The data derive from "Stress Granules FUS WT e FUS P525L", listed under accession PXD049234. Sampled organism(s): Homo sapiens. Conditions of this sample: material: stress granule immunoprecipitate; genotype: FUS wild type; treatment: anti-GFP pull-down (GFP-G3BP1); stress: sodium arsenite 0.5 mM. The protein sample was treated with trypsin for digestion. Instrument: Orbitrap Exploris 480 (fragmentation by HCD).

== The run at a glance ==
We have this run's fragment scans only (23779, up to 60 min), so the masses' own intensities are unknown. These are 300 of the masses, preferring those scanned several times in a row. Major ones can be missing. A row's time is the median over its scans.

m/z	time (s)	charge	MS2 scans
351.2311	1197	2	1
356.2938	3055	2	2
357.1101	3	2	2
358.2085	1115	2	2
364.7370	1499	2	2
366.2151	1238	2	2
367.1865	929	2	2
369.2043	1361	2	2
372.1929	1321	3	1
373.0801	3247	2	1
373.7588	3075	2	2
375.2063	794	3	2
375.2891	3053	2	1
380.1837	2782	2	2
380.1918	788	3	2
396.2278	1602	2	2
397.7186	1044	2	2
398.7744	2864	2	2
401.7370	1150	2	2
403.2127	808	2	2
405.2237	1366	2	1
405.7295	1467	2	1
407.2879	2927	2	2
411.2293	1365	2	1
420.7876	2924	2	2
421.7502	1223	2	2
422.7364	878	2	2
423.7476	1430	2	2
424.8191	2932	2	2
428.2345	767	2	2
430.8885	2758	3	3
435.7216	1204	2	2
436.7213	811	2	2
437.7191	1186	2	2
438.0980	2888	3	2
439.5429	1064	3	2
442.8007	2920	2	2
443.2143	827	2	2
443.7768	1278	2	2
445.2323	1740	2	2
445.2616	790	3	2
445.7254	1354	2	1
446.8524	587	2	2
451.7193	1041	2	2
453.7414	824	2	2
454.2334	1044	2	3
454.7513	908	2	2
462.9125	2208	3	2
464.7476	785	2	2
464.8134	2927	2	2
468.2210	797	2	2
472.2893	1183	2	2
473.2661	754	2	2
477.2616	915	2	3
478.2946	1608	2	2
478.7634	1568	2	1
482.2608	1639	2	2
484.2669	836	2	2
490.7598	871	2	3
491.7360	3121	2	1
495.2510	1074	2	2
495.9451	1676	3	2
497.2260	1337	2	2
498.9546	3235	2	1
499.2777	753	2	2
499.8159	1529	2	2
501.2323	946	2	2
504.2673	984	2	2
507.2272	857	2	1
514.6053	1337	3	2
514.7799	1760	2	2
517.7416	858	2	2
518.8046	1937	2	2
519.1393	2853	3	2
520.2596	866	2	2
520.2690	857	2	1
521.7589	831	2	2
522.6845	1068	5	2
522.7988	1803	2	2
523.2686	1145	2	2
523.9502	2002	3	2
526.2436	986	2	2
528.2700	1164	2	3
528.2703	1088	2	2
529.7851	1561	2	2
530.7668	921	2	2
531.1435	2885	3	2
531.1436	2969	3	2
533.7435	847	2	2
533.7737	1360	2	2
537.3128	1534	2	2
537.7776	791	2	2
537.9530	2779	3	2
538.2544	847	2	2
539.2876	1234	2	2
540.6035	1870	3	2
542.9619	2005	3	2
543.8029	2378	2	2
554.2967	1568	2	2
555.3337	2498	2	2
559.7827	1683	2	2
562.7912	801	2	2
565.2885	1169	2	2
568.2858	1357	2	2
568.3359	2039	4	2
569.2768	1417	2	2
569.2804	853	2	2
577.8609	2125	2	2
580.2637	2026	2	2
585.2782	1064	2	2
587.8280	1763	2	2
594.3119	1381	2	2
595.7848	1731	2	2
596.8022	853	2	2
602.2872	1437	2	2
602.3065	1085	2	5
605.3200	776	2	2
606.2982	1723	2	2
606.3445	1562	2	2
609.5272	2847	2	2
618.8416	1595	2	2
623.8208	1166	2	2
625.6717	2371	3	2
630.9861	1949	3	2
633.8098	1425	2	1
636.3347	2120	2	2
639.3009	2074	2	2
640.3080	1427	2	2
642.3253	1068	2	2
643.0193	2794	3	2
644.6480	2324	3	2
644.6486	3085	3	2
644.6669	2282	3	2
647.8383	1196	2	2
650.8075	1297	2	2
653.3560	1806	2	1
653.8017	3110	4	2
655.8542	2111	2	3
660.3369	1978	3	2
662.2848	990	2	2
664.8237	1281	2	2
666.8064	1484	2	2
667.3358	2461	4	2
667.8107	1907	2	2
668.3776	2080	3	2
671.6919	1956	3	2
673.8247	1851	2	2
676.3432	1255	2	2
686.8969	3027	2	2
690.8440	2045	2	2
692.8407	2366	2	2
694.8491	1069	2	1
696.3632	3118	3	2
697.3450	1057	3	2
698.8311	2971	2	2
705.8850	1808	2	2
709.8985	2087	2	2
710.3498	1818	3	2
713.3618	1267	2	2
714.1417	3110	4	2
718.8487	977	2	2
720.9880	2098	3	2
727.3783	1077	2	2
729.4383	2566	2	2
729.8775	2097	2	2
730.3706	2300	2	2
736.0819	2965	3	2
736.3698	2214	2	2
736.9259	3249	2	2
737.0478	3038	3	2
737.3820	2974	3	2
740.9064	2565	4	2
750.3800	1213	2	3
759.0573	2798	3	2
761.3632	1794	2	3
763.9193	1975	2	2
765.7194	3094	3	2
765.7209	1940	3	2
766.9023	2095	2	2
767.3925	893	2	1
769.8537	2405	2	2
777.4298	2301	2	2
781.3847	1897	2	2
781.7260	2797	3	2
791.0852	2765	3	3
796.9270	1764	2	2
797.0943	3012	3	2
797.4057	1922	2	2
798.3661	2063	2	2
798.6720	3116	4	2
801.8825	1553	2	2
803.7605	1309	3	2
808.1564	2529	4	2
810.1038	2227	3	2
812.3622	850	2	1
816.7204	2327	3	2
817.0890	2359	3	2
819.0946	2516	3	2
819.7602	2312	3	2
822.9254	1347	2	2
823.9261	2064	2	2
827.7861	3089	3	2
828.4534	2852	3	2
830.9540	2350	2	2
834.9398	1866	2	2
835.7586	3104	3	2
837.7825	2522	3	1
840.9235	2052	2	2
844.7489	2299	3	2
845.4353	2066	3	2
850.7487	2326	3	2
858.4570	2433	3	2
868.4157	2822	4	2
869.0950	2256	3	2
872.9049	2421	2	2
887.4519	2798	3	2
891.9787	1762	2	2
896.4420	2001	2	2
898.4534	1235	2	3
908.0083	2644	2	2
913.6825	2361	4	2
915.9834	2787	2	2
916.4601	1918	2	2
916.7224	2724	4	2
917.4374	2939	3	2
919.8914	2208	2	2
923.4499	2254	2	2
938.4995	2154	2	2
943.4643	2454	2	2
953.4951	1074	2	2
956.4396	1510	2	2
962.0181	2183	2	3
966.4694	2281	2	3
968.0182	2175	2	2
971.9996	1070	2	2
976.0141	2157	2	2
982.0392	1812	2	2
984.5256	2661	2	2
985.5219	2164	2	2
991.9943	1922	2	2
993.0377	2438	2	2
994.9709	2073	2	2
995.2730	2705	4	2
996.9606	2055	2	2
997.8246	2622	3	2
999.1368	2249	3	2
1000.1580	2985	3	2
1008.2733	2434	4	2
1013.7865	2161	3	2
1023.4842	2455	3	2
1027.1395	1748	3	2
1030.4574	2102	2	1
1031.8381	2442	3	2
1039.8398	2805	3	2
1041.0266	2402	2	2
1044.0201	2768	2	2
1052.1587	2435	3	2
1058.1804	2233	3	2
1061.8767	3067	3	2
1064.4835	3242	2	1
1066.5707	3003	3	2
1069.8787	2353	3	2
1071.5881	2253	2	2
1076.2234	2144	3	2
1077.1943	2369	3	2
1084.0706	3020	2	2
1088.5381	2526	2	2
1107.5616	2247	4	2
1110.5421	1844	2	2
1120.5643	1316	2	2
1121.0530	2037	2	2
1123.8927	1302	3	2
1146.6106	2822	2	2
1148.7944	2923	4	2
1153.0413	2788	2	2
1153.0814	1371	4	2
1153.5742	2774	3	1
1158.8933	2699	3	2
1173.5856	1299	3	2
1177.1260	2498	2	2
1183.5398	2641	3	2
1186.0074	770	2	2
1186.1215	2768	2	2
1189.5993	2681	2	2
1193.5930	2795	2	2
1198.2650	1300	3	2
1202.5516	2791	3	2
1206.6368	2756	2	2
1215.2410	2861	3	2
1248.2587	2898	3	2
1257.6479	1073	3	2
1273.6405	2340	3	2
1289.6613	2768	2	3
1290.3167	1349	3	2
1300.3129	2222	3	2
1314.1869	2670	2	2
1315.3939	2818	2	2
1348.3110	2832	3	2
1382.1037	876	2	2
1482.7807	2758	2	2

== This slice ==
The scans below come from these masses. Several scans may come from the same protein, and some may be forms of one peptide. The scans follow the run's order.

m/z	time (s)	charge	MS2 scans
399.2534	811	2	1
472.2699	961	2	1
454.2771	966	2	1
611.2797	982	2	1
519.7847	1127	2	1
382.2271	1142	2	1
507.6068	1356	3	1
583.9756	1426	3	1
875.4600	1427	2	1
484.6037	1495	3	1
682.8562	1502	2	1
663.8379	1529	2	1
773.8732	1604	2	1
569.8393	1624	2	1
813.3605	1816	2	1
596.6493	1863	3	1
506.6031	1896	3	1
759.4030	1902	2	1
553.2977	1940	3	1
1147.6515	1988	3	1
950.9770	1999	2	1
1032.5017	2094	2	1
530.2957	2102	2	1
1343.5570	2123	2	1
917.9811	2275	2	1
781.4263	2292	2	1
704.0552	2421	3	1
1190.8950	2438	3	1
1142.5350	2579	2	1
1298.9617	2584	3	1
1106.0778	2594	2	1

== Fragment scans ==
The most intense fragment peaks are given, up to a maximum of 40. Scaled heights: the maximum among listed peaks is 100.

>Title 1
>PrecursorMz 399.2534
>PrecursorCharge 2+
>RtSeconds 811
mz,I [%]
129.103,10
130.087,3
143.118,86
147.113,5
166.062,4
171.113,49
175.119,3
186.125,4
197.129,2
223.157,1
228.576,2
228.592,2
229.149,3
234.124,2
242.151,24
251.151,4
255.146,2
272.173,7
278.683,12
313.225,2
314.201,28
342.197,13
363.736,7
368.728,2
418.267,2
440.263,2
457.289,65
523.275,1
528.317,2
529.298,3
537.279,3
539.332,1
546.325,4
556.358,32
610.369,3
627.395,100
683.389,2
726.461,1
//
Peak identities: y1 +R 175.12 | y2 +P 272.17 | y4 +GK 457.29 | y4++ 229.15 | y5 +V 556.36 | y5++ 278.68 | y6 +A 627.40 | y6++ 314.20 | y7 +V 726.46 | y7++ 363.74 | b2 +AV 171.11 | b3 +A 242.15 | y2-NH3 255.15 | y4-NH3 440.26 | y5-NH3 539.33 | y6-NH3 610.37 | a2 143.12 | internal-GK 186.13
Top hit: AVAVGKPR
Chance of being right: 99%

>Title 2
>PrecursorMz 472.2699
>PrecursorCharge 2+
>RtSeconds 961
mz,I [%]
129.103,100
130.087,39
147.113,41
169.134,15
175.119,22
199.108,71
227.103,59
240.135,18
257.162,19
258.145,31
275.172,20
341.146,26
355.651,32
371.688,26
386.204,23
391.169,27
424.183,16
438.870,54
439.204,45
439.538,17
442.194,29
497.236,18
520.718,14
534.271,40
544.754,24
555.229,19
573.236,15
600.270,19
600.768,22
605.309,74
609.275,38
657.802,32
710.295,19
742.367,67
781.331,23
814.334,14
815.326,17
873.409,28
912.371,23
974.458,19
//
Peak identities: y1 +R 175.12 | b2 +KQ 257.16 | b2-NH3 240.14
Top hit: KQQAALER
Chance of being right: 90%

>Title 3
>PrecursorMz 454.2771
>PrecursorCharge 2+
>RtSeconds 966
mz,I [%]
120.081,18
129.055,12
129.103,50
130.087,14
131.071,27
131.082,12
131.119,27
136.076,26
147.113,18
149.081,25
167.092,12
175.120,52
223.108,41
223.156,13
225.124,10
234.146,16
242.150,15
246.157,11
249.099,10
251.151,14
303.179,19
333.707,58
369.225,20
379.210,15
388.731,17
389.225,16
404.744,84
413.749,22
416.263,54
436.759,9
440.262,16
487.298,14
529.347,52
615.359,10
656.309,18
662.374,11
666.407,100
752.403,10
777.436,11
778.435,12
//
Peak identities: y1 +R 175.12 | y2 +Q 303.18 | y3 +I 416.26 | y4 +I 529.35 | y5 +H 666.41 | y5++ 333.71 | b2 +LQ 242.15 | b3 +H 379.21 | y6-NH3 777.44 | y6-NH3++ 389.23 | b2-NH3 225.12 | internal-HI-CO 223.16 | internal-HI 251.15
Top hit: LQHIIQR
Chance of being right: 99%

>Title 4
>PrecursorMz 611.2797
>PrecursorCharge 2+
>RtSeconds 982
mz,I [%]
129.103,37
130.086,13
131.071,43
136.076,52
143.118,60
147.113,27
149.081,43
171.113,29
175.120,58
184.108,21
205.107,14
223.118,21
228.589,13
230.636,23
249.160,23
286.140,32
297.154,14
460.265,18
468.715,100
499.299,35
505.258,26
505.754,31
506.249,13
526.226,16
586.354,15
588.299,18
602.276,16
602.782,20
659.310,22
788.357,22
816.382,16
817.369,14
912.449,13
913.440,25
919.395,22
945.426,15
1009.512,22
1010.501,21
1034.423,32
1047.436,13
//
Peak identities: y1 +R 175.12 | y3 +RE 460.27 | y7++ 468.72 | y8++ +D 526.23 | b2 +GL 171.11 | b3 +D 286.14 | b9 1047.44 | y5-NH3 659.31 | y6-NH3 788.36 | y7-NH3 919.40 | y8-NH3 1034.42 | a2 143.12 | precursor-H2O++ 602.28 | precursor-H2O++ M+1 602.78
Top hit: GLDMETDRER
Chance of being right: 90%

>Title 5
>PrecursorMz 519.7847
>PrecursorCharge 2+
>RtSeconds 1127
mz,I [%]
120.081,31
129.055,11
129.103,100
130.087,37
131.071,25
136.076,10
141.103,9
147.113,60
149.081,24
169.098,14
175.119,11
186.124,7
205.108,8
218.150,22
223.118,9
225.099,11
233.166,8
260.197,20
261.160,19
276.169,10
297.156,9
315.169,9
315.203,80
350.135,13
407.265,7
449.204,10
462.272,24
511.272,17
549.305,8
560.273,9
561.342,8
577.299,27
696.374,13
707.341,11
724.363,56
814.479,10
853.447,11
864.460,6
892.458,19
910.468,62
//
Peak identities: y1 +K 147.11 | y2 +A 218.15 | y3 +P 315.20 | y4 +F 462.27 | y5 +V 561.34 | y7 +EY 853.45 | y8 +G 910.47 | b2 +KG 186.12 | b3 +E 315.17 | b5 +YV 577.30 | b6 +F 724.36 | b8 +PA 892.46 | y1-H2O 129.10 | y1-NH3 130.09 | b2-NH3 169.10 | b3-H2O 297.16 | b5-NH3 560.27 | b6-NH3 707.34 | a5 549.31 | a6 696.37 | a8 864.46 | precursor-NH3++ 511.27 | internal-GEY 350.14 | internal-GEYV 449.20 | imm. F 120.08 | imm. Y 136.08
Top hit: KGEYVFPAK
Chance of being right: 99%

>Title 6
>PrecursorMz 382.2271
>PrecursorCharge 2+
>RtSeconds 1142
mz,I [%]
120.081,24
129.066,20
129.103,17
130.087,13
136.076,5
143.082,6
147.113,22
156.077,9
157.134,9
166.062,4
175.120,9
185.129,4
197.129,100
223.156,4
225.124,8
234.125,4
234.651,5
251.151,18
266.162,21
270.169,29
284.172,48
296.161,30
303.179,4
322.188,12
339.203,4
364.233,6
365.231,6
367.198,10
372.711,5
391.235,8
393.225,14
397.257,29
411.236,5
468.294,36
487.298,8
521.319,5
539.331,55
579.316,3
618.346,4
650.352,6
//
Peak identities: y1 +K 147.11 | y2 +H 284.17 | y3 +I 397.26 | y4 +A 468.29 | y4++ 234.65 | y5 +A 539.33 | y5++ 270.17 | b2 +[-17.0265]-QI 225.12 | b3 +A 296.16 | b4 +A 367.20 | y1-H2O 129.10 | y1-NH3 130.09 | y2-H2O 266.16 | a2 197.13 | a4 339.20 | internal-AA 143.08 | internal-IA-CO 157.13 | internal-IA 185.13 | internal-IH-CO 223.16 | internal-IH 251.15 | internal-AIH 322.19 | internal-AAIH 393.23
Top hit: [-17.0265]-QIAAIHK
Chance of being right: 99%

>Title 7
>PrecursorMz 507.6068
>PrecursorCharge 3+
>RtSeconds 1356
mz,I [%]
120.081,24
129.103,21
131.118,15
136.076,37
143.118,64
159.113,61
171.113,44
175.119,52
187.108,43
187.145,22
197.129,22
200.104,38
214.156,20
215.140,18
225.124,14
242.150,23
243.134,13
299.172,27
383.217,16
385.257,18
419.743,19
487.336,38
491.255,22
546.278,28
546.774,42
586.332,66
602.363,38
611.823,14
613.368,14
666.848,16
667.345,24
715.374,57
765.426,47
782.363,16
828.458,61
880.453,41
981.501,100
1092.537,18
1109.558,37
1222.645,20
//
Peak identities: y1 +R 175.12 | y4 +ALK 487.34 | y5 +D 602.36 | y6 +Y 765.43 | y6++ 383.22 | y7 +D 880.45 | y8 +T 981.50 | y8++ 491.26 | y9 +Q 1109.56 | y10 +L 1222.65 | y10++ 611.82 | b2 +VA 171.11 | b3 +Q 299.17 | y9-NH3 1092.54 | y9-H2O++ 546.28 | y9-NH3++ 546.77 | y11-H2O++ 666.85 | y11-NH3++ 667.35 | a2 143.12 | internal-AQ 200.10 | internal-QL-CO 214.16 | internal-QL 242.15 | imm. Y 136.08
Top hit: VAQLQTDYDALKR
Chance of being right: 99%

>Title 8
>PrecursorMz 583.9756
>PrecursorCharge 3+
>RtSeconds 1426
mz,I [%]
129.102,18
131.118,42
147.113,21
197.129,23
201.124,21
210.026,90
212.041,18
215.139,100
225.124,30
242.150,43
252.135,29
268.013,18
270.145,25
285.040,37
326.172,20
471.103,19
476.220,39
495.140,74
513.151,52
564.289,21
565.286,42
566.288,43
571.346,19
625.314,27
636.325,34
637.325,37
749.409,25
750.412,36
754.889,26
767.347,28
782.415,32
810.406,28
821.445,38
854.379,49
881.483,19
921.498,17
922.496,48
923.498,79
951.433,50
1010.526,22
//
Peak identities: y1 +K 147.11 | y6 782.42 | y7 +V 881.48 | y8 +E 1010.53 | y12++ 754.89 | b2 +IQ 242.15 | y1-H2O 129.10 | y10-NH3++ 625.31 | y13-NH3++ 810.41 | b2-NH3 225.12
Top hit: IQELQQEVHQLQEK
Chance of being right: 90%

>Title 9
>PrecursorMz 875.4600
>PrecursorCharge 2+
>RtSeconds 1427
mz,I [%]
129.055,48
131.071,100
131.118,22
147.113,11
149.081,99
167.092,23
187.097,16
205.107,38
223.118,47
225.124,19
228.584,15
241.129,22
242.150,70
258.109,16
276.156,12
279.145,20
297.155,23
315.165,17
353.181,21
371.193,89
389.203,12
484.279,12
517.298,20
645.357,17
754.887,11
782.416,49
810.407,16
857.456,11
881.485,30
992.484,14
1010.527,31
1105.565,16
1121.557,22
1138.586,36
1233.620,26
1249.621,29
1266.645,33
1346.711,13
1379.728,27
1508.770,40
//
The same neutral mass as scan 8, at another charge and at about the same time. The peaks in common include scan 8's b2, y1, y6, y7, y8 and y12++.
Peak identities: y1 +K 147.11 | y2 +E 276.16 | y4 +LQ 517.30 | y5 +Q 645.36 | y6 +H 782.42 | y7 +V 881.49 | y8 +E 1010.53 | y9 +Q 1138.59 | y10 +Q 1266.65 | y11 +L 1379.73 | y12 +E 1508.77 | y12++ 754.89 | b2 +IQ 242.15 | b3 +E 371.19 | b4 +L 484.28 | b9 1105.57 | b10 +Q 1233.62 | b11 +L 1346.71 | y9-NH3 1121.56 | y10-NH3 1249.62 | y13-NH3++ 810.41 | b2-NH3 225.12 | b3-H2O 353.18 | internal-QE 258.11
Top hit: IQELQQEVHQLQEK
Chance of being right: 99%

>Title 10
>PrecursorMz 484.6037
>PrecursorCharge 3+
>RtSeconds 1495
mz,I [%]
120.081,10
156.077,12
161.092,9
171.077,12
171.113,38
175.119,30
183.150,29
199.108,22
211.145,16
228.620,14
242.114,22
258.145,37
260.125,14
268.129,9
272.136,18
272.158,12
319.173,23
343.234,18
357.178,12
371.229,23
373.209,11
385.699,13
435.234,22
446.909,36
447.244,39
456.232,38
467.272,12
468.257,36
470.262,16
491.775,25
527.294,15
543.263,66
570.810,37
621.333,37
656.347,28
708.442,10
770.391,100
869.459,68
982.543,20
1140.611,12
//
Peak identities: y1 +R 175.12 | y3 +GS 319.17 | y4 +H 456.23 | y4++ 228.62 | y5 +S 543.26 | y5++ 272.14 | y6 +L 656.35 | y7 +N 770.39 | y7++ 385.70 | y8 +V 869.46 | y8++ 435.23 | y9 +L 982.54 | y9++ 491.78 | y10++ +A 527.29 | y11 +S 1140.61 | y11++ 570.81 | y12++ +T 621.33 | y13+++ +P 446.91 | b2 +LP 211.15 | b5 +TSA 470.26 | a2 183.15 | internal-PT-CO 171.11 | internal-PT 199.11 | internal-TSA-H2O 242.11 | internal-TSA 260.13 | internal-SAL 272.16 | internal-PTSA 357.18 | internal-SALV 371.23 | internal-TSAL 373.21 | y13+++ M+1 447.24
Top hit: LPTSALVNLSHGSR
Chance of being right: 99%

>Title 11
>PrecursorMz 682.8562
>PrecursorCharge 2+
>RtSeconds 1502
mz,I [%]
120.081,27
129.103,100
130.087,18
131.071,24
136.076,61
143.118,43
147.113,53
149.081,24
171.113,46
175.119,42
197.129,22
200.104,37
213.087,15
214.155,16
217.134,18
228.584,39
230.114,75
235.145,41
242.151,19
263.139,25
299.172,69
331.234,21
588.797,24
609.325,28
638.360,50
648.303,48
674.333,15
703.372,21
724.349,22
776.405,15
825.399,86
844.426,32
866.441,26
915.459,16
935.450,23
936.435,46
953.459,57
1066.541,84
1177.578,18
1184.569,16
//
Against scan 7, the neutral mass is about 156.10 Da lighter. Shared peaks include that scan's b2 and b3. Moved by the same mass: that scan's y4 to 331.23 (y3 here), y6 to 609.33 (y5 here), y7 to 724.35 (y6 here), y8 to 825.40 (y7 here), y9 to 953.46 (y8 here).
Peak identities: y1 +K 147.11 | y3 +AL 331.23 | y5 +YD 609.33 | y6 +D 724.35 | y7 +T 825.40 | y8 +Q 953.46 | y9 +L 1066.54 | b2 +VA 171.11 | b3 +Q 299.17 | y1-H2O 129.10 | y1-NH3 130.09 | y8-H2O 935.45 | y8-NH3 936.44 | y10-NH3 1177.58 | y10-H2O++ 588.80 | a2 143.12 | internal-AQ 200.10 | internal-QL-CO 214.16 | internal-QT 230.11 | internal-QL 242.15 | imm. Y 136.08
Top hit: VAQLQTDYDALK
Chance of being right: 99%

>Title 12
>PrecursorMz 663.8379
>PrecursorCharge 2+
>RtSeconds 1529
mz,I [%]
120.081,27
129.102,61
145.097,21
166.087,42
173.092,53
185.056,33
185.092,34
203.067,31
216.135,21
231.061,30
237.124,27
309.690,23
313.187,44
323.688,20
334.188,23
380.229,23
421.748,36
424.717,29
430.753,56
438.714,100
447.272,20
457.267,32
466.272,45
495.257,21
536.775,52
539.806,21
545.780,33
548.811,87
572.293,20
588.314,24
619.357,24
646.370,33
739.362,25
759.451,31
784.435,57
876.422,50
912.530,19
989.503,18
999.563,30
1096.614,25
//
Peak identities: y1 +F 166.09 | y2 +A 237.12 | y5 +HLT 588.31 | y7 +PV 784.44 | y8 +K 912.53 | y9 +S 999.56 | y10 +P 1096.61 | y10++ 548.81 | b2 +DD 231.06 | b7 739.36 | b8 +H 876.42 | b8++ 438.71 | b9 +L 989.50 | b9++ 495.26 | b10++ +T 545.78 | y10-H2O++ 539.81 | b10-H2O++ 536.78 | b11-H2O++ 572.29 | a2 203.07 | internal-TA-CO 145.10 | internal-TA 173.09 | internal-PS 185.09 | internal-SK 216.14 | internal-PSK 313.19 | internal-PVH 334.19 | internal-PVHL 447.27 | internal-PVHLTA 619.36 | internal-PSKPVH 646.37 | imm. F 120.08
Top hit: DDPSKPVHLTAF
Chance of being right: 99%

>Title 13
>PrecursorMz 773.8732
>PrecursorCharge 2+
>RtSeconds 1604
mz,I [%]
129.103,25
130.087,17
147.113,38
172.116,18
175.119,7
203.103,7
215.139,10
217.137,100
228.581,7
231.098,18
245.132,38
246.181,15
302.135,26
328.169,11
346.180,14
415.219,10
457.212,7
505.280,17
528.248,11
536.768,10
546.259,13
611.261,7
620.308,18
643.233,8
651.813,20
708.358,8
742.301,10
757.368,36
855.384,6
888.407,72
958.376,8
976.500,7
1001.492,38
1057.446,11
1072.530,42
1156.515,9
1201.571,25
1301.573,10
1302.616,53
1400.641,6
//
Peak identities: y1 +K 147.11 | y2 +V 246.18 | y4 +C[+57.0215]V 505.28 | y5 +D 620.31 | y6 +H 757.37 | y7 +M 888.41 | y8 +I 1001.49 | y9 +A 1072.53 | y9++ 536.77 | y10 +E 1201.57 | y11 +T 1302.62 | y11++ 651.81 | y12++ +L 708.36 | b2 +ML 245.13 | b3 +T 346.18 | b5 +EA 546.26 | b11 1301.57 | b12 +V 1400.64 | y1-H2O 129.10 | y1-NH3 130.09 | b3-H2O 328.17 | b4-H2O 457.21 | b5-H2O 528.25 | a2 217.14 | internal-TE-CO 203.10 | internal-LT 215.14 | internal-TE 231.10 | internal-TEA 302.14 | internal-LTEA 415.22
Top hit: MLTEAIMHDC[+57.0215]VVK
Chance of being right: 99%

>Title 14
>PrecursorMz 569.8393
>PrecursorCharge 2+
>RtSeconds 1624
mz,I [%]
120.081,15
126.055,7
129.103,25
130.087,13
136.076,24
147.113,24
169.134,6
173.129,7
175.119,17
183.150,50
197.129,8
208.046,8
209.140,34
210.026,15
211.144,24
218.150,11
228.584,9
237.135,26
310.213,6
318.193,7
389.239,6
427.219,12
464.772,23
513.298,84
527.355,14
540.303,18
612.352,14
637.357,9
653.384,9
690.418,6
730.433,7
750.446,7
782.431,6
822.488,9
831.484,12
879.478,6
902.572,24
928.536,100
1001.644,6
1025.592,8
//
Peak identities: y1 +K 147.11 | y3 +IE 389.24 | y6 +VEI 730.43 | y7 +T 831.48 | y8 +P 928.54 | y8++ 464.77 | y9 +P 1025.59 | y9++ 513.30 | b2 +LP 211.14 | b6 637.36 | b7 +I 750.45 | y1-H2O 129.10 | y1-NH3 130.09 | a2 183.15 | internal-PTVE 427.22 | internal-PTVEI 540.30 | internal-PTVEII 653.38
Top hit: LPPTVEIIEK
Chance of being right: 99%

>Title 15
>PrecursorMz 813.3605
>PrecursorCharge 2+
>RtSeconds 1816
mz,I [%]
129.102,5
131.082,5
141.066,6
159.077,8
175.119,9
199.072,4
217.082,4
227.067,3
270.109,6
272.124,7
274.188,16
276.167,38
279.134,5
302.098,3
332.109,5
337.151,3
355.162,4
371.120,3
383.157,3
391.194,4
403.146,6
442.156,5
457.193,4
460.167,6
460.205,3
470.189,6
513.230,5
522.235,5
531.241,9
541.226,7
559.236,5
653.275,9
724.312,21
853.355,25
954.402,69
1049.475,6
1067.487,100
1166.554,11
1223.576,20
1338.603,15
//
Peak identities: y1 +R 175.12 | y2 +T 276.17 | y3 +D 391.19 | y4 +M 522.24 | y5 +M 653.28 | y6 +A 724.31 | y7 +E 853.36 | y8 +T 954.40 | y9 +L 1067.49 | y10 +V 1166.55 | y11 +G 1223.58 | y12 +D 1338.60 | b2 +AS 159.08 | b4 +ED 403.15 | b5 +G 460.17 | b6 +V 559.24 | y9-H2O 1049.48 | b2-H2O 141.07 | b3-H2O 270.11 | b5-H2O 442.16 | b6-H2O 541.23 | a2 131.08 | a6 531.24 | internal-SE-H2O 199.07 | internal-SE 217.08 | internal-DGV 272.12 | internal-EDG 302.10 | internal-SED 332.11
Top hit: ASEDGVLTEAMMDTR
Chance of being right: 99%

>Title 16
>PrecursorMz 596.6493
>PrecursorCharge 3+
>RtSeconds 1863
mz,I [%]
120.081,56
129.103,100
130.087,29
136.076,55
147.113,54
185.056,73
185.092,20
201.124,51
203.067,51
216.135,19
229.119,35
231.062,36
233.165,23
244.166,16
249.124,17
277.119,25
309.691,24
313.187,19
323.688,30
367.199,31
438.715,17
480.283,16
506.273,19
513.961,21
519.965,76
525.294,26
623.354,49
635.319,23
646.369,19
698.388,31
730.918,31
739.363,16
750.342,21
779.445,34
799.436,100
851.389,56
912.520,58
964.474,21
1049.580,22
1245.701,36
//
Compared with scan 12, the neutral mass is about 461.26 Da heavier. The peaks in common include that scan's b2, b7 and b8++. Shifted by that mass, divided by the ion's charge: scan 12's y2 to 698.39 (y6 here), y5 to 1049.58 (y9 here), y7 to 1245.70 (y11 here), y10++ to 779.45 (y14++ here).
Peak identities: y1 +K 147.11 | y3 +GY 367.20 | y4 +L 480.28 | y6 +AF 698.39 | y7 +T 799.44 | y8 +L 912.52 | y9 +H 1049.58 | y9++ 525.29 | y11 +PV 1245.70 | y11++ 623.35 | y13++ +SK 730.92 | y14++ +P 779.45 | y14+++ 519.97 | b2 +DD 231.06 | b7 739.36 | b8++ +H 438.72 | y1-H2O 129.10 | y1-NH3 130.09 | a2 203.07 | internal-PS 185.09 | internal-SK 216.14 | internal-PSK 313.19 | internal-PSKPVH 646.37 | imm. F 120.08 | imm. Y 136.08
Top hit: DDPSKPVHLTAFLGYK
Chance of being right: 99%

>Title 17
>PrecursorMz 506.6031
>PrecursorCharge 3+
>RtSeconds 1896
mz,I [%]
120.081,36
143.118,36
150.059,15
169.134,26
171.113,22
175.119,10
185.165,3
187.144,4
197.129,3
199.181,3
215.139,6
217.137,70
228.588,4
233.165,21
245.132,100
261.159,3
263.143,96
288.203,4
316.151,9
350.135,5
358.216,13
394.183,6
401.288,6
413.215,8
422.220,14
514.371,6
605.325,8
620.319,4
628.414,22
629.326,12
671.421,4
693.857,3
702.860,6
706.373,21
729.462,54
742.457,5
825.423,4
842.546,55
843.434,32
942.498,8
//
Peak identities: y1 +R 175.12 | y2 +L 288.20 | y5 +TES 605.33 | y6 +T 706.37 | y7 +H 843.43 | y7++ 422.22 | y8 +V 942.50 | y11++ +SDL 629.33 | y12++ +F 702.86 | b2 +LF 261.16 | y7-H2O 825.42 | y7-H2O++ 413.22 | y11-H2O++ 620.32 | y12-H2O++ 693.86 | a2 233.17 | internal-SDL 316.15 | internal-FSD 350.14 | imm. F 120.08
Top hit: LFSDLVHTTESLR
Chance of being right: 99%
Probably mixed in: AVITNILLR, charge 2, m/z 506.83; its peaks: b2 171.11 | y3 401.29 | y4 514.37 | y5 628.41 | y6 729.46 | y7 842.55

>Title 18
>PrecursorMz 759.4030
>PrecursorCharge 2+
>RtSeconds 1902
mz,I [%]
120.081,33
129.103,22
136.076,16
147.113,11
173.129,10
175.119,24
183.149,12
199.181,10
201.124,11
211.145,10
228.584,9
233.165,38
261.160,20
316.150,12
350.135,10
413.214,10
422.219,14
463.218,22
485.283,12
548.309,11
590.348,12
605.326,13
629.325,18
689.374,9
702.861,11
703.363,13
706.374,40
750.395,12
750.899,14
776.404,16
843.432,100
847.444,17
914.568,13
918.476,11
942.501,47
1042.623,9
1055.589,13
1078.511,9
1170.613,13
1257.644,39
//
The same neutral mass as scan 17, at another charge and at about the same time. Recurring here: scan 17's y1, y5, y6, y7, y7++, y8, y11++ and y12++.
Peak identities: y1 +R 175.12 | y5 605.33 | y6 +T 706.37 | y7 +H 843.43 | y7++ 422.22 | y8 +V 942.50 | y9 +L 1055.59 | y10 +D 1170.61 | y11 +S 1257.64 | y11++ 629.33 | y12++ +F 702.86 | b2 +LF 261.16 | b4 +SD 463.22 | y7-H2O++ 413.21 | a2 233.17 | precursor-H2O++ 750.40 | internal-SL-CO 173.13 | internal-SL 201.12 | internal-SDL 316.15 | internal-FSD 350.14 | imm. F 120.08 | y12++ M+1 703.36 | precursor-H2O++ M+1 750.90
Top hit: LFSDLVHTTESLR
Chance of being right: 99%

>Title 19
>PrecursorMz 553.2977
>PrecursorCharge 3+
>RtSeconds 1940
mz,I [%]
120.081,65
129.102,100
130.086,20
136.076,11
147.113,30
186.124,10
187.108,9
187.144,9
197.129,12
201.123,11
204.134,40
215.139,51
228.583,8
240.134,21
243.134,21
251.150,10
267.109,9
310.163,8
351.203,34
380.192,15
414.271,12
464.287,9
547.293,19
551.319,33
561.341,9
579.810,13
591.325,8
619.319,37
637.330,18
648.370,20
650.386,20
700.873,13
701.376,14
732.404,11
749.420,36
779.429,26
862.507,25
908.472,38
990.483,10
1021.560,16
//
Peak identities: y1 +K 147.11 | y2 +G 204.13 | y3 +F 351.20 | y4 +L 464.29 | y5 +S 551.32 | y6 +V 650.39 | y7 +E 779.43 | y8 +E 908.47 | y9 +I 1021.56 | y10++ +H 579.81 | y12++ +LE 700.87 | b5 637.33 | y1-H2O 129.10 | y1-NH3 130.09 | y2-H2O 186.12 | y2-NH3 187.11 | b2-H2O 240.13 | b5-H2O 619.32 | b5-H2O++ 310.16 | b6-H2O 732.40 | b8-H2O 990.48 | precursor-H2O+++ 547.29 | internal-SL 201.12 | internal-LE-CO 215.14 | internal-LE 243.13 | internal-HI 251.15 | internal-EH 267.11 | internal-LEH 380.19 | imm. F 120.08 | y12++ M+1 701.38
Top hit: EKLEHIEEVSLFGK
Chance of being right: 99%

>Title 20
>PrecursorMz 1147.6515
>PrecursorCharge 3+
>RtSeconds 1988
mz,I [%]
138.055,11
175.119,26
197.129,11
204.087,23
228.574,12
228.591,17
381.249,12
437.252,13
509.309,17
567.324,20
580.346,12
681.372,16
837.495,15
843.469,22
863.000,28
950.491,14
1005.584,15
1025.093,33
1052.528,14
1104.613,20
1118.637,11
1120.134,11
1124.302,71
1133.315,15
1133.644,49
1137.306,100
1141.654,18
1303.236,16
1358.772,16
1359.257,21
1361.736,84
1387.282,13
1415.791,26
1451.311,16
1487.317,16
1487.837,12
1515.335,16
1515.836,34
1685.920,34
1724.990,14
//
Peak identities: none
Top hit: no confident match

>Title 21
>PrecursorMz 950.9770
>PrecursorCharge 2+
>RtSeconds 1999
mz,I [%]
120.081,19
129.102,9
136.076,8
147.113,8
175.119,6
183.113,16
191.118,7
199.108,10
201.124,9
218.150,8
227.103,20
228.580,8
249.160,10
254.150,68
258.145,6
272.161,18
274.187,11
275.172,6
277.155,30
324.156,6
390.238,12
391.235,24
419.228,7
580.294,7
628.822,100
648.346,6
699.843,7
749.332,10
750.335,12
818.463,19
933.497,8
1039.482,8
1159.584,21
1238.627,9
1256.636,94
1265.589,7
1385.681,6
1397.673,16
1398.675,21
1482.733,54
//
Peak identities: y1 +K 147.11 | y2 +A 218.15 | y8 818.46 | y9 +D 933.50 | y11 +PE 1159.58 | y11++ 580.29 | y12 +P 1256.64 | y12++ 628.82 | y13 +E 1385.68 | y14 +P 1482.73 | b2 +LS 201.12 | b3 +A 272.16 | b4 +F 419.23 | y1-H2O 129.10 | y12-H2O 1238.63 | b2-H2O 183.11 | b3-H2O 254.15 | a4 391.24 | internal-PE-CO 199.11 | internal-PE 227.10 | internal-PEP 324.16 | imm. F 120.08
Top hit: LSAFPEPPEDGTLLSEAK
Chance of being right: 99%

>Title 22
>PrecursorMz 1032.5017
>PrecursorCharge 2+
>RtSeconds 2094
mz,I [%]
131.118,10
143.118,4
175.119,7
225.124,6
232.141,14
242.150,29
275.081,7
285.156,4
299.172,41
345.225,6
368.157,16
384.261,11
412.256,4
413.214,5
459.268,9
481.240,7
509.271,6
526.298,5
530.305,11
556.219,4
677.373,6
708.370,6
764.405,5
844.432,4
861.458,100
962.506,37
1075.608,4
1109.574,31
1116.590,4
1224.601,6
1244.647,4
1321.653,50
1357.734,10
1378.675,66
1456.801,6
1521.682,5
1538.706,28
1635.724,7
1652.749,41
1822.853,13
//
Peak identities: y1 +R 175.12 | y2 +G 232.14 | y3 +L 345.23 | y4 +N 459.27 | y5 +A 530.31 | y6 +F 677.37 | y7 +S 764.41 | y8 +P 861.46 | y9 +T 962.51 | y10 +F 1109.57 | y11 +D 1224.60 | y12 +P 1321.65 | y13 +G 1378.68 | y14 +C[+57.0215] 1538.71 | y15 +N 1652.75 | y17 +GI 1822.85 | b2 +LQ 242.15 | b3 +G 299.17 | b4 +I 412.26 | b5 +N 526.30 | y8-NH3 844.43 | y14-NH3 1521.68 | y15-NH3 1635.72 | b2-NH3 225.12 | b5-NH3 509.27 | a4 384.26 | internal-NC[+57.0215] 275.08 | internal-GIN 285.16 | internal-QGIN 413.21
Top hit: LQGINC[+57.0215]GPDFTPSFANLGR
Chance of being right: 99%

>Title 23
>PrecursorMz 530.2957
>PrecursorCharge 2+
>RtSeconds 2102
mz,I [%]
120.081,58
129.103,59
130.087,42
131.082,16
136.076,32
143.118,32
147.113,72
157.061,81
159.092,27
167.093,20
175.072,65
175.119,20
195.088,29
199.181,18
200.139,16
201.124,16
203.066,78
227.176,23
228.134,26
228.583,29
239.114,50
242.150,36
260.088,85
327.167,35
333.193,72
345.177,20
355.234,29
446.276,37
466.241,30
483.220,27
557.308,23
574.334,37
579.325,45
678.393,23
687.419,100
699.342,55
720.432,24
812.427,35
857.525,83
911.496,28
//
Peak identities: y1 +K 147.11 | y2 +W 333.19 | y3 +L 446.28 | y4 +Q 574.33 | y5 +L 687.42 | y7 +GL 857.53 | b2 +SD 203.07 | b3 +G 260.09 | y1-H2O 129.10 | y1-NH3 130.09 | y4-NH3 557.31 | a2 175.07 | internal-LL-CO 199.18 | internal-LL 227.18 | internal-LQ 242.15 | internal-LLQ 355.23 | imm. W 159.09
Top hit: SDGLLQLWK
Chance of being right: 99%

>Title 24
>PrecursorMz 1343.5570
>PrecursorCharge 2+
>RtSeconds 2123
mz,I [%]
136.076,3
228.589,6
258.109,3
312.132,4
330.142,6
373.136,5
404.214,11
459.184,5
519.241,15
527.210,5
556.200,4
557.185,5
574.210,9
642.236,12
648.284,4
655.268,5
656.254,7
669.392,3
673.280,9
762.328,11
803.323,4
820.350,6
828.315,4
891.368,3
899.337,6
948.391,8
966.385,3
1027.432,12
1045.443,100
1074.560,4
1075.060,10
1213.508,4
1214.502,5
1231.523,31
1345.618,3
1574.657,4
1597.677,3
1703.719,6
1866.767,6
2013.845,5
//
Peak identities: y4 404.21 | y5 +N[+0.9840] 519.24 | y6 +E 648.28 | y7 +N 762.33 | y8 +E 891.37 | y9 +G 948.39 | y10 +P 1045.44 | y11 +W 1231.52 | y14 +DDI 1574.66 | y16 +YE 1866.77 | y17 +F 2013.85 | b3 +NSQ 330.14 | b4 +E 459.18 | b5 +D 574.21 | b6 +V 673.28 | b7 +F 820.35 | y10-H2O 1027.43 | y11-H2O 1213.51 | y11-NH3 1214.50 | b3-H2O 312.13 | b5-H2O 556.20 | b5-NH3 557.19 | b6-H2O 655.27 | b6-NH3 656.25 | b7-NH3 803.32 | b8-NH3 966.39 | internal-QE 258.11 | internal-QED 373.14 | internal-PGENE 527.21 | internal-PGENEN[+0.9840] 642.24 | imm. Y 136.08
Top hit: NSQEDVFYEDDIWPGENEN[+0.9840]GAEK
Chance of being right: 99%

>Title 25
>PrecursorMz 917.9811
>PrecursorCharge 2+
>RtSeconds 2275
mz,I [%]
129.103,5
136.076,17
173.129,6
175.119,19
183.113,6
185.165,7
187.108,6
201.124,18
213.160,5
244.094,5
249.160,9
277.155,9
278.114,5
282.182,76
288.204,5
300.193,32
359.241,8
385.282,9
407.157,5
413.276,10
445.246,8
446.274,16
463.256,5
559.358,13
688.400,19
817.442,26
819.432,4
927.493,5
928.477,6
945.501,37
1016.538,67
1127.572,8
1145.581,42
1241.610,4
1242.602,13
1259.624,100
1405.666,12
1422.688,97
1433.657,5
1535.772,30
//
Peak identities: y1 +R 175.12 | y2 +L 288.20 | y3 +A 359.24 | y4 +S 446.27 | y5 +L 559.36 | y6 +E 688.40 | y7 +E 817.44 | y8 +Q 945.50 | y9 +A 1016.54 | y10 +E 1145.58 | y11 +N 1259.62 | y12 +Y 1422.69 | y13 +L 1535.77 | b2 +LS 201.12 | b3 +V 300.19 | b4 +L 413.28 | b7 +YNE 819.43 | y8-H2O 927.49 | y8-NH3 928.48 | y10-H2O 1127.57 | y11-H2O 1241.61 | y11-NH3 1242.60 | y12-NH3 1405.67 | b2-H2O 183.11 | b3-H2O 282.18 | a2 173.13 | a4 385.28 | internal-VL-CO 185.17 | internal-SV 187.11 | internal-VL 213.16 | internal-NE 244.09 | internal-LY-CO 249.16 | internal-LY 277.16 | internal-YN 278.11 | internal-YNE 407.16 | internal-SVLY 463.26 | imm. Y 136.08
Top hit: LSVLYNEAQEELSALR
Chance of being right: 99%

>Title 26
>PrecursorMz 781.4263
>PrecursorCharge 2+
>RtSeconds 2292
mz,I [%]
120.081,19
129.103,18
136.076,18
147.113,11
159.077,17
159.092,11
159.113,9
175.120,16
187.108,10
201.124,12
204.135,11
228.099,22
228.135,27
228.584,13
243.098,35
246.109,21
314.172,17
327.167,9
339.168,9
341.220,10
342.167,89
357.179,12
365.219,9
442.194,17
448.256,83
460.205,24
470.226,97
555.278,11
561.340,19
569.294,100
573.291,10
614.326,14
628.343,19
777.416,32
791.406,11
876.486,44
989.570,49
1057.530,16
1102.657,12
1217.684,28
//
Peak identities: y1 +K 147.11 | y2 +G 204.14 | y4 +PF 448.26 | y5 +L 561.34 | y7 +TD 777.42 | y8 +V 876.49 | y9 +I 989.57 | y10 +I 1102.66 | y11 +D 1217.68 | b2 +TG 159.08 | b3 +S 246.11 | b5 +VD 460.21 | b6 +I 573.29 | y1-H2O 129.10 | y2-NH3 187.11 | b3-H2O 228.10 | b4-H2O 327.17 | b5-H2O 442.19 | b6-H2O 555.28 | internal-VT 201.12 | imm. F 120.08
Top hit: TGSVDIIVTDLPFGK
Chance of being right: 99%

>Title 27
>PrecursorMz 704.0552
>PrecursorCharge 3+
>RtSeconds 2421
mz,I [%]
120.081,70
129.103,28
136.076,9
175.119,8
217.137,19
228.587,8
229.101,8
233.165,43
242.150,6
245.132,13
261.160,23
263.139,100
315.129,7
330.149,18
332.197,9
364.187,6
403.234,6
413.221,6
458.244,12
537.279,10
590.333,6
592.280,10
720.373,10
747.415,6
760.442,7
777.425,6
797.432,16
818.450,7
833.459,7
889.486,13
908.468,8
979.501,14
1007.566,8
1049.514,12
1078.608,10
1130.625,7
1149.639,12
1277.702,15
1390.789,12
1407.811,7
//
Peak identities: y2 +PF 263.14 | y3 +T 364.19 | y5 +PM 592.28 | y6 +K 720.37 | y7 +L 833.46 | b2 +FL 261.16 | b3 +A 332.20 | b4 +A 403.23 | b8 797.43 | b10 +PL 1007.57 | b11 +A 1078.61 | b12 +A 1149.64 | b13 +Q 1277.70 | b14 +L 1390.79 | a2 233.17 | internal-PM 229.10 | internal-QL 242.15 | internal-PMT 330.15 | internal-KPMT 458.24 | imm. F 120.08
Top hit: FLAAVAHSPLAAQLKPMTPF
Chance of being right: 99%

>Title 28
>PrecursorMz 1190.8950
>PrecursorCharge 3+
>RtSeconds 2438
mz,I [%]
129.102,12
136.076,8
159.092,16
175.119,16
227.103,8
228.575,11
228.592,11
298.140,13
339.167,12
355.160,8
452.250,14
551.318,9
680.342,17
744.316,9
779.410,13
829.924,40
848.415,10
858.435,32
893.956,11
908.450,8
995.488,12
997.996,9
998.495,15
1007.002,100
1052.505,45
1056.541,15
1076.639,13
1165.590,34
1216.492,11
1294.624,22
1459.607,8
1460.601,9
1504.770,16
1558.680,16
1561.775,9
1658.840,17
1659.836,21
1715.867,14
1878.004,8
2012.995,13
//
Peak identities: y1 +R 175.12 | y6 680.34 | y7 +V 779.41 | y8 +E 908.45 | y9 +S 995.49 | y10 +G 1052.51 | y11 +L 1165.59 | y12 +E 1294.62 | y14 +PL 1504.77 | y16 +PG 1658.84 | y16++ 829.92 | y17 +G 1715.87 | y17++ 858.44 | y18++ +A 893.96 | y20 +PE 2013.00 | y20++ 1007.00 | y21++ +V 1056.54 | b7 744.32 | b13 1459.61 | b14 +V 1558.68 | y20-H2O++ 998.00 | y20-NH3++ 998.50 | internal-PE 227.10 | internal-PEA 298.14 | internal-PEAG 355.16 | imm. W 159.09 | b13 M+1 1460.60 | y16 M+1 1659.84
Top hit: SGQDQLDSQQEGWVPEAGPGPLELGSEVSTSVMR
Chance of being right: 99%

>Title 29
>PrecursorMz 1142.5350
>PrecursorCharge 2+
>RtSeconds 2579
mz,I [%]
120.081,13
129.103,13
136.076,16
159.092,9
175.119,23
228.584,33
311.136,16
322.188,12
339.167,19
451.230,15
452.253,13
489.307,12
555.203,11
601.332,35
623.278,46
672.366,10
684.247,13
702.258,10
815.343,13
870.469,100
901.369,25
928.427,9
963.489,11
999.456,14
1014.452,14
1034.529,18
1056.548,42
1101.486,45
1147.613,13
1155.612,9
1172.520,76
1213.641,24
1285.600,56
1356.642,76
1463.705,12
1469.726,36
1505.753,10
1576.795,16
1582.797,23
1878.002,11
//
Peak identities: y1 +R 175.12 | y2 +F 322.19 | y3 +E 451.23 | y5 +GD 623.28 | y7 +YD 901.37 | y8 +I 1014.45 | y9 +S 1101.49 | y10 +A 1172.52 | y11 +L 1285.60 | y12 +A 1356.64 | y13 +L 1469.73 | y14 +L 1582.80 | b6 702.26 | b7 +L 815.34 | b8 +L 928.43 | b9 +A 999.46 | b3-H2O 311.14 | b5-H2O 555.20 | b6-H2O 684.25 | imm. F 120.08 | imm. Y 136.08
Top hit: EAQEDELLALASIYDGDEFR
Chance of being right: 99%

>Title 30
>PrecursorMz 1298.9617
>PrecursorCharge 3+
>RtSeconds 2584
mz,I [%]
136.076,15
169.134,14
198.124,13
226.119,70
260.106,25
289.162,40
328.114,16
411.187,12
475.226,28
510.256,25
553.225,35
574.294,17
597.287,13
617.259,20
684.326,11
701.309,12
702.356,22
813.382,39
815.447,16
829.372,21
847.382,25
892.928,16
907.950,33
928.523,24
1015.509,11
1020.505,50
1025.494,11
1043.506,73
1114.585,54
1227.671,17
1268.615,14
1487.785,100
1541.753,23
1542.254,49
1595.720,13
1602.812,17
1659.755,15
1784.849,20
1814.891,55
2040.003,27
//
Peak identities: y2 +NR 289.16 | y4 +AD 475.23 | y5 +V 574.29 | y6 +Q 702.36 | y8 +LL 928.52 | y10 +AD 1114.59 | y11 +I 1227.67 | y13 +PY 1487.79 | y14 +D 1602.81 | y16 +PD 1814.89 | y16++ 907.95 | y18 +PQ 2040.00 | y18++ 1020.51 | y28++ 1541.75 | b2 +MQ 260.11 | b5 +IDE 617.26 | b7 +PV 813.38 | b15 1659.76 | internal-PQ-CO 198.12 | internal-PQ 226.12 | internal-PDD 328.11 | internal-PPSE 411.19 | internal-PPSEV 510.26 | internal-PQPDD 553.23 | internal-PPSEVS 597.29 | internal-PDDPYI 701.31 | imm. Y 136.08 | y28++ M+1 1542.25
Top hit: MQIDEPVPPSEVSSYPVPQPDDPYIADLLQVADNR
Chance of being right: 90%

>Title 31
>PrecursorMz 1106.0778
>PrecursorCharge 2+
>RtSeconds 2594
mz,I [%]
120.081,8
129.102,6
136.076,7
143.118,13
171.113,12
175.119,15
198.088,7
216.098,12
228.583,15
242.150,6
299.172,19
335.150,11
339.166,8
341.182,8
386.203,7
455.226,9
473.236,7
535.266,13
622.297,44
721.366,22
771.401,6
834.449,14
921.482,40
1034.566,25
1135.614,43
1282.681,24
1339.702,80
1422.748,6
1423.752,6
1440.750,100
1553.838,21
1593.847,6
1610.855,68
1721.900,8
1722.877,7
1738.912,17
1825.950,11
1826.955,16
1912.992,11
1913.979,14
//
Peak identities: y1 +R 175.12 | y2 +C[+57.0215] 335.15 | y4 +SL 535.27 | y5 +S 622.30 | y6 +V 721.37 | y7 +L 834.45 | y8 +S 921.48 | y9 +L 1034.57 | y10 +T 1135.61 | y11 +F 1282.68 | y12 +G 1339.70 | y13 +T 1440.75 | y14 +L 1553.84 | y15 +G 1610.86 | y16 +Q 1738.91 | y17 +S 1825.95 | y18 +S 1912.99 | b2 +GL 171.11 | b3 +Q 299.17 | b4 +S 386.20 | b5 +S 473.24 | b8 +QGL 771.40 | y13-H2O 1422.75 | y16-NH3 1721.90 | b5-H2O 455.23 | a2 143.12 | internal-QS-H2O 198.09 | internal-QS 216.10 | internal-LQ 242.15 | imm. F 120.08 | y13-H2O M+1 1423.75 | y17 M+1 1826.96
Top hit: GLQSSQGLTGFTLSLVSSLC[+57.0215]R
Chance of being right: 99%

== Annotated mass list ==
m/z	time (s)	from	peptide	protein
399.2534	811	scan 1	AVAVGKPR	PGAM5
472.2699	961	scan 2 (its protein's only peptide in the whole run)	KQQAALER	HDAC7 (rests on one peptide)
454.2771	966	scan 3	LQHIIQR	CEP135
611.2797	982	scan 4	GLDMETDRER	MOV10
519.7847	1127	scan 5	KGEYVFPAK	MOV10
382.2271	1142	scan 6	[-17.0265]-QIAAIHK	SMC3
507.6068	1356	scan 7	VAQLQTDYDALKR	CEP135
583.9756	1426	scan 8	IQELQQEVHQLQEK	CEP135
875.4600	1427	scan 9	IQELQQEVHQLQEK	CEP135
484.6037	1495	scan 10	LPTSALVNLSHGSR	XRN1
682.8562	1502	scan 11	VAQLQTDYDALK	CEP135
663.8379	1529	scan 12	DDPSKPVHLTAF	RPL3
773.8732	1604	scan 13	MLTEAIMHDC[+57.0215]VVK	EIF4G1 (or a close relative)
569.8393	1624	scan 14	LPPTVEIIEK	SPICE1
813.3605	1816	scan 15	ASEDGVLTEAMMDTR	ATAD3A
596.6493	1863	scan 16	DDPSKPVHLTAFLGYK	RPL3
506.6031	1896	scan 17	LFSDLVHTTESLR	CEP135
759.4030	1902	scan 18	LFSDLVHTTESLR	CEP135
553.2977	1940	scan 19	EKLEHIEEVSLFGK	CEP135
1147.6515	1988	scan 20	not assigned	-
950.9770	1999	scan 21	LSAFPEPPEDGTLLSEAK	CEP131
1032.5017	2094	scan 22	LQGINC[+57.0215]GPDFTPSFANLGR	EIF4G1
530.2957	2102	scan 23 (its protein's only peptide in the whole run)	SDGLLQLWK	PHLDA1 (rests on one peptide)
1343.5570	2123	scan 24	NSQEDVFYEDDIWPGENEN[+0.9840]GAEK	XRN1
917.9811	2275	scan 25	LSVLYNEAQEELSALR	CEP135
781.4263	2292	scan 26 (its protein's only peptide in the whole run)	TGSVDIIVTDLPFGK	THUMPD3 (rests on one peptide)
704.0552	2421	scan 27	FLAAVAHSPLAAQLKPMTPF	MOV10
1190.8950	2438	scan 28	SGQDQLDSQQEGWVPEAGPGPLELGSEVSTSVMR	CEP131
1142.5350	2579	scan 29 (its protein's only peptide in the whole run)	EAQEDELLALASIYDGDEFR	RNF14 (rests on one peptide)
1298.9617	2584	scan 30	MQIDEPVPPSEVSSYPVPQPDDPYIADLLQVADNR	CEP135
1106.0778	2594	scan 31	GLQSSQGLTGFTLSLVSSLC[+57.0215]R	SPICE1

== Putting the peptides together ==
- Scans 3, 7, 8, 9, 11, 17, 18, 19, 25 and 30: 8 peptides of Centrosomal protein of 135 kDa (CEP135, Q66GS9). These scans cover residues 36-48, 171-219, 464-470, 536-551, 590-603 and 1086-1098 of its 1140 residues.
- Scans 4, 5 and 27: 3 peptides of Helicase MOV-10 (MOV10, Q9HCE1). These scans cover residues 25-34, 237-256 and 602-610 of its 1003 residues.
- Scans 10 and 24: 2 peptides of 5'-3' exoribonuclease 1 (XRN1, Q8IZH2). These scans cover residues 1004-1026 and 1164-1177 of its 1706 residues.
- Scans 12 and 16: 2 peptides of Large ribosomal subunit protein uL3 (RPL3, P39023). These scans cover residues 35-50 of its 403 residues.
- Scans 13 and 22: 2 peptides of Eukaryotic translation initiation factor 4 gamma 1 (EIF4G1, Q04637). These scans cover residues 657-675 and 910-922 of its 1599 residues. 1 of the peptides could also come from a close relative.
- Scans 14 and 31: 2 peptides of Spindle and centriole-associated protein 1 (SPICE1, Q8N0Z3). These scans cover residues 358-378 and 566-575 of its 855 residues.
- Scans 21 and 28: 2 peptides of Centrosomal protein of 131 kDa (CEP131, Q9UPN4). These scans cover residues 511-528 and 542-575 of its 1083 residues.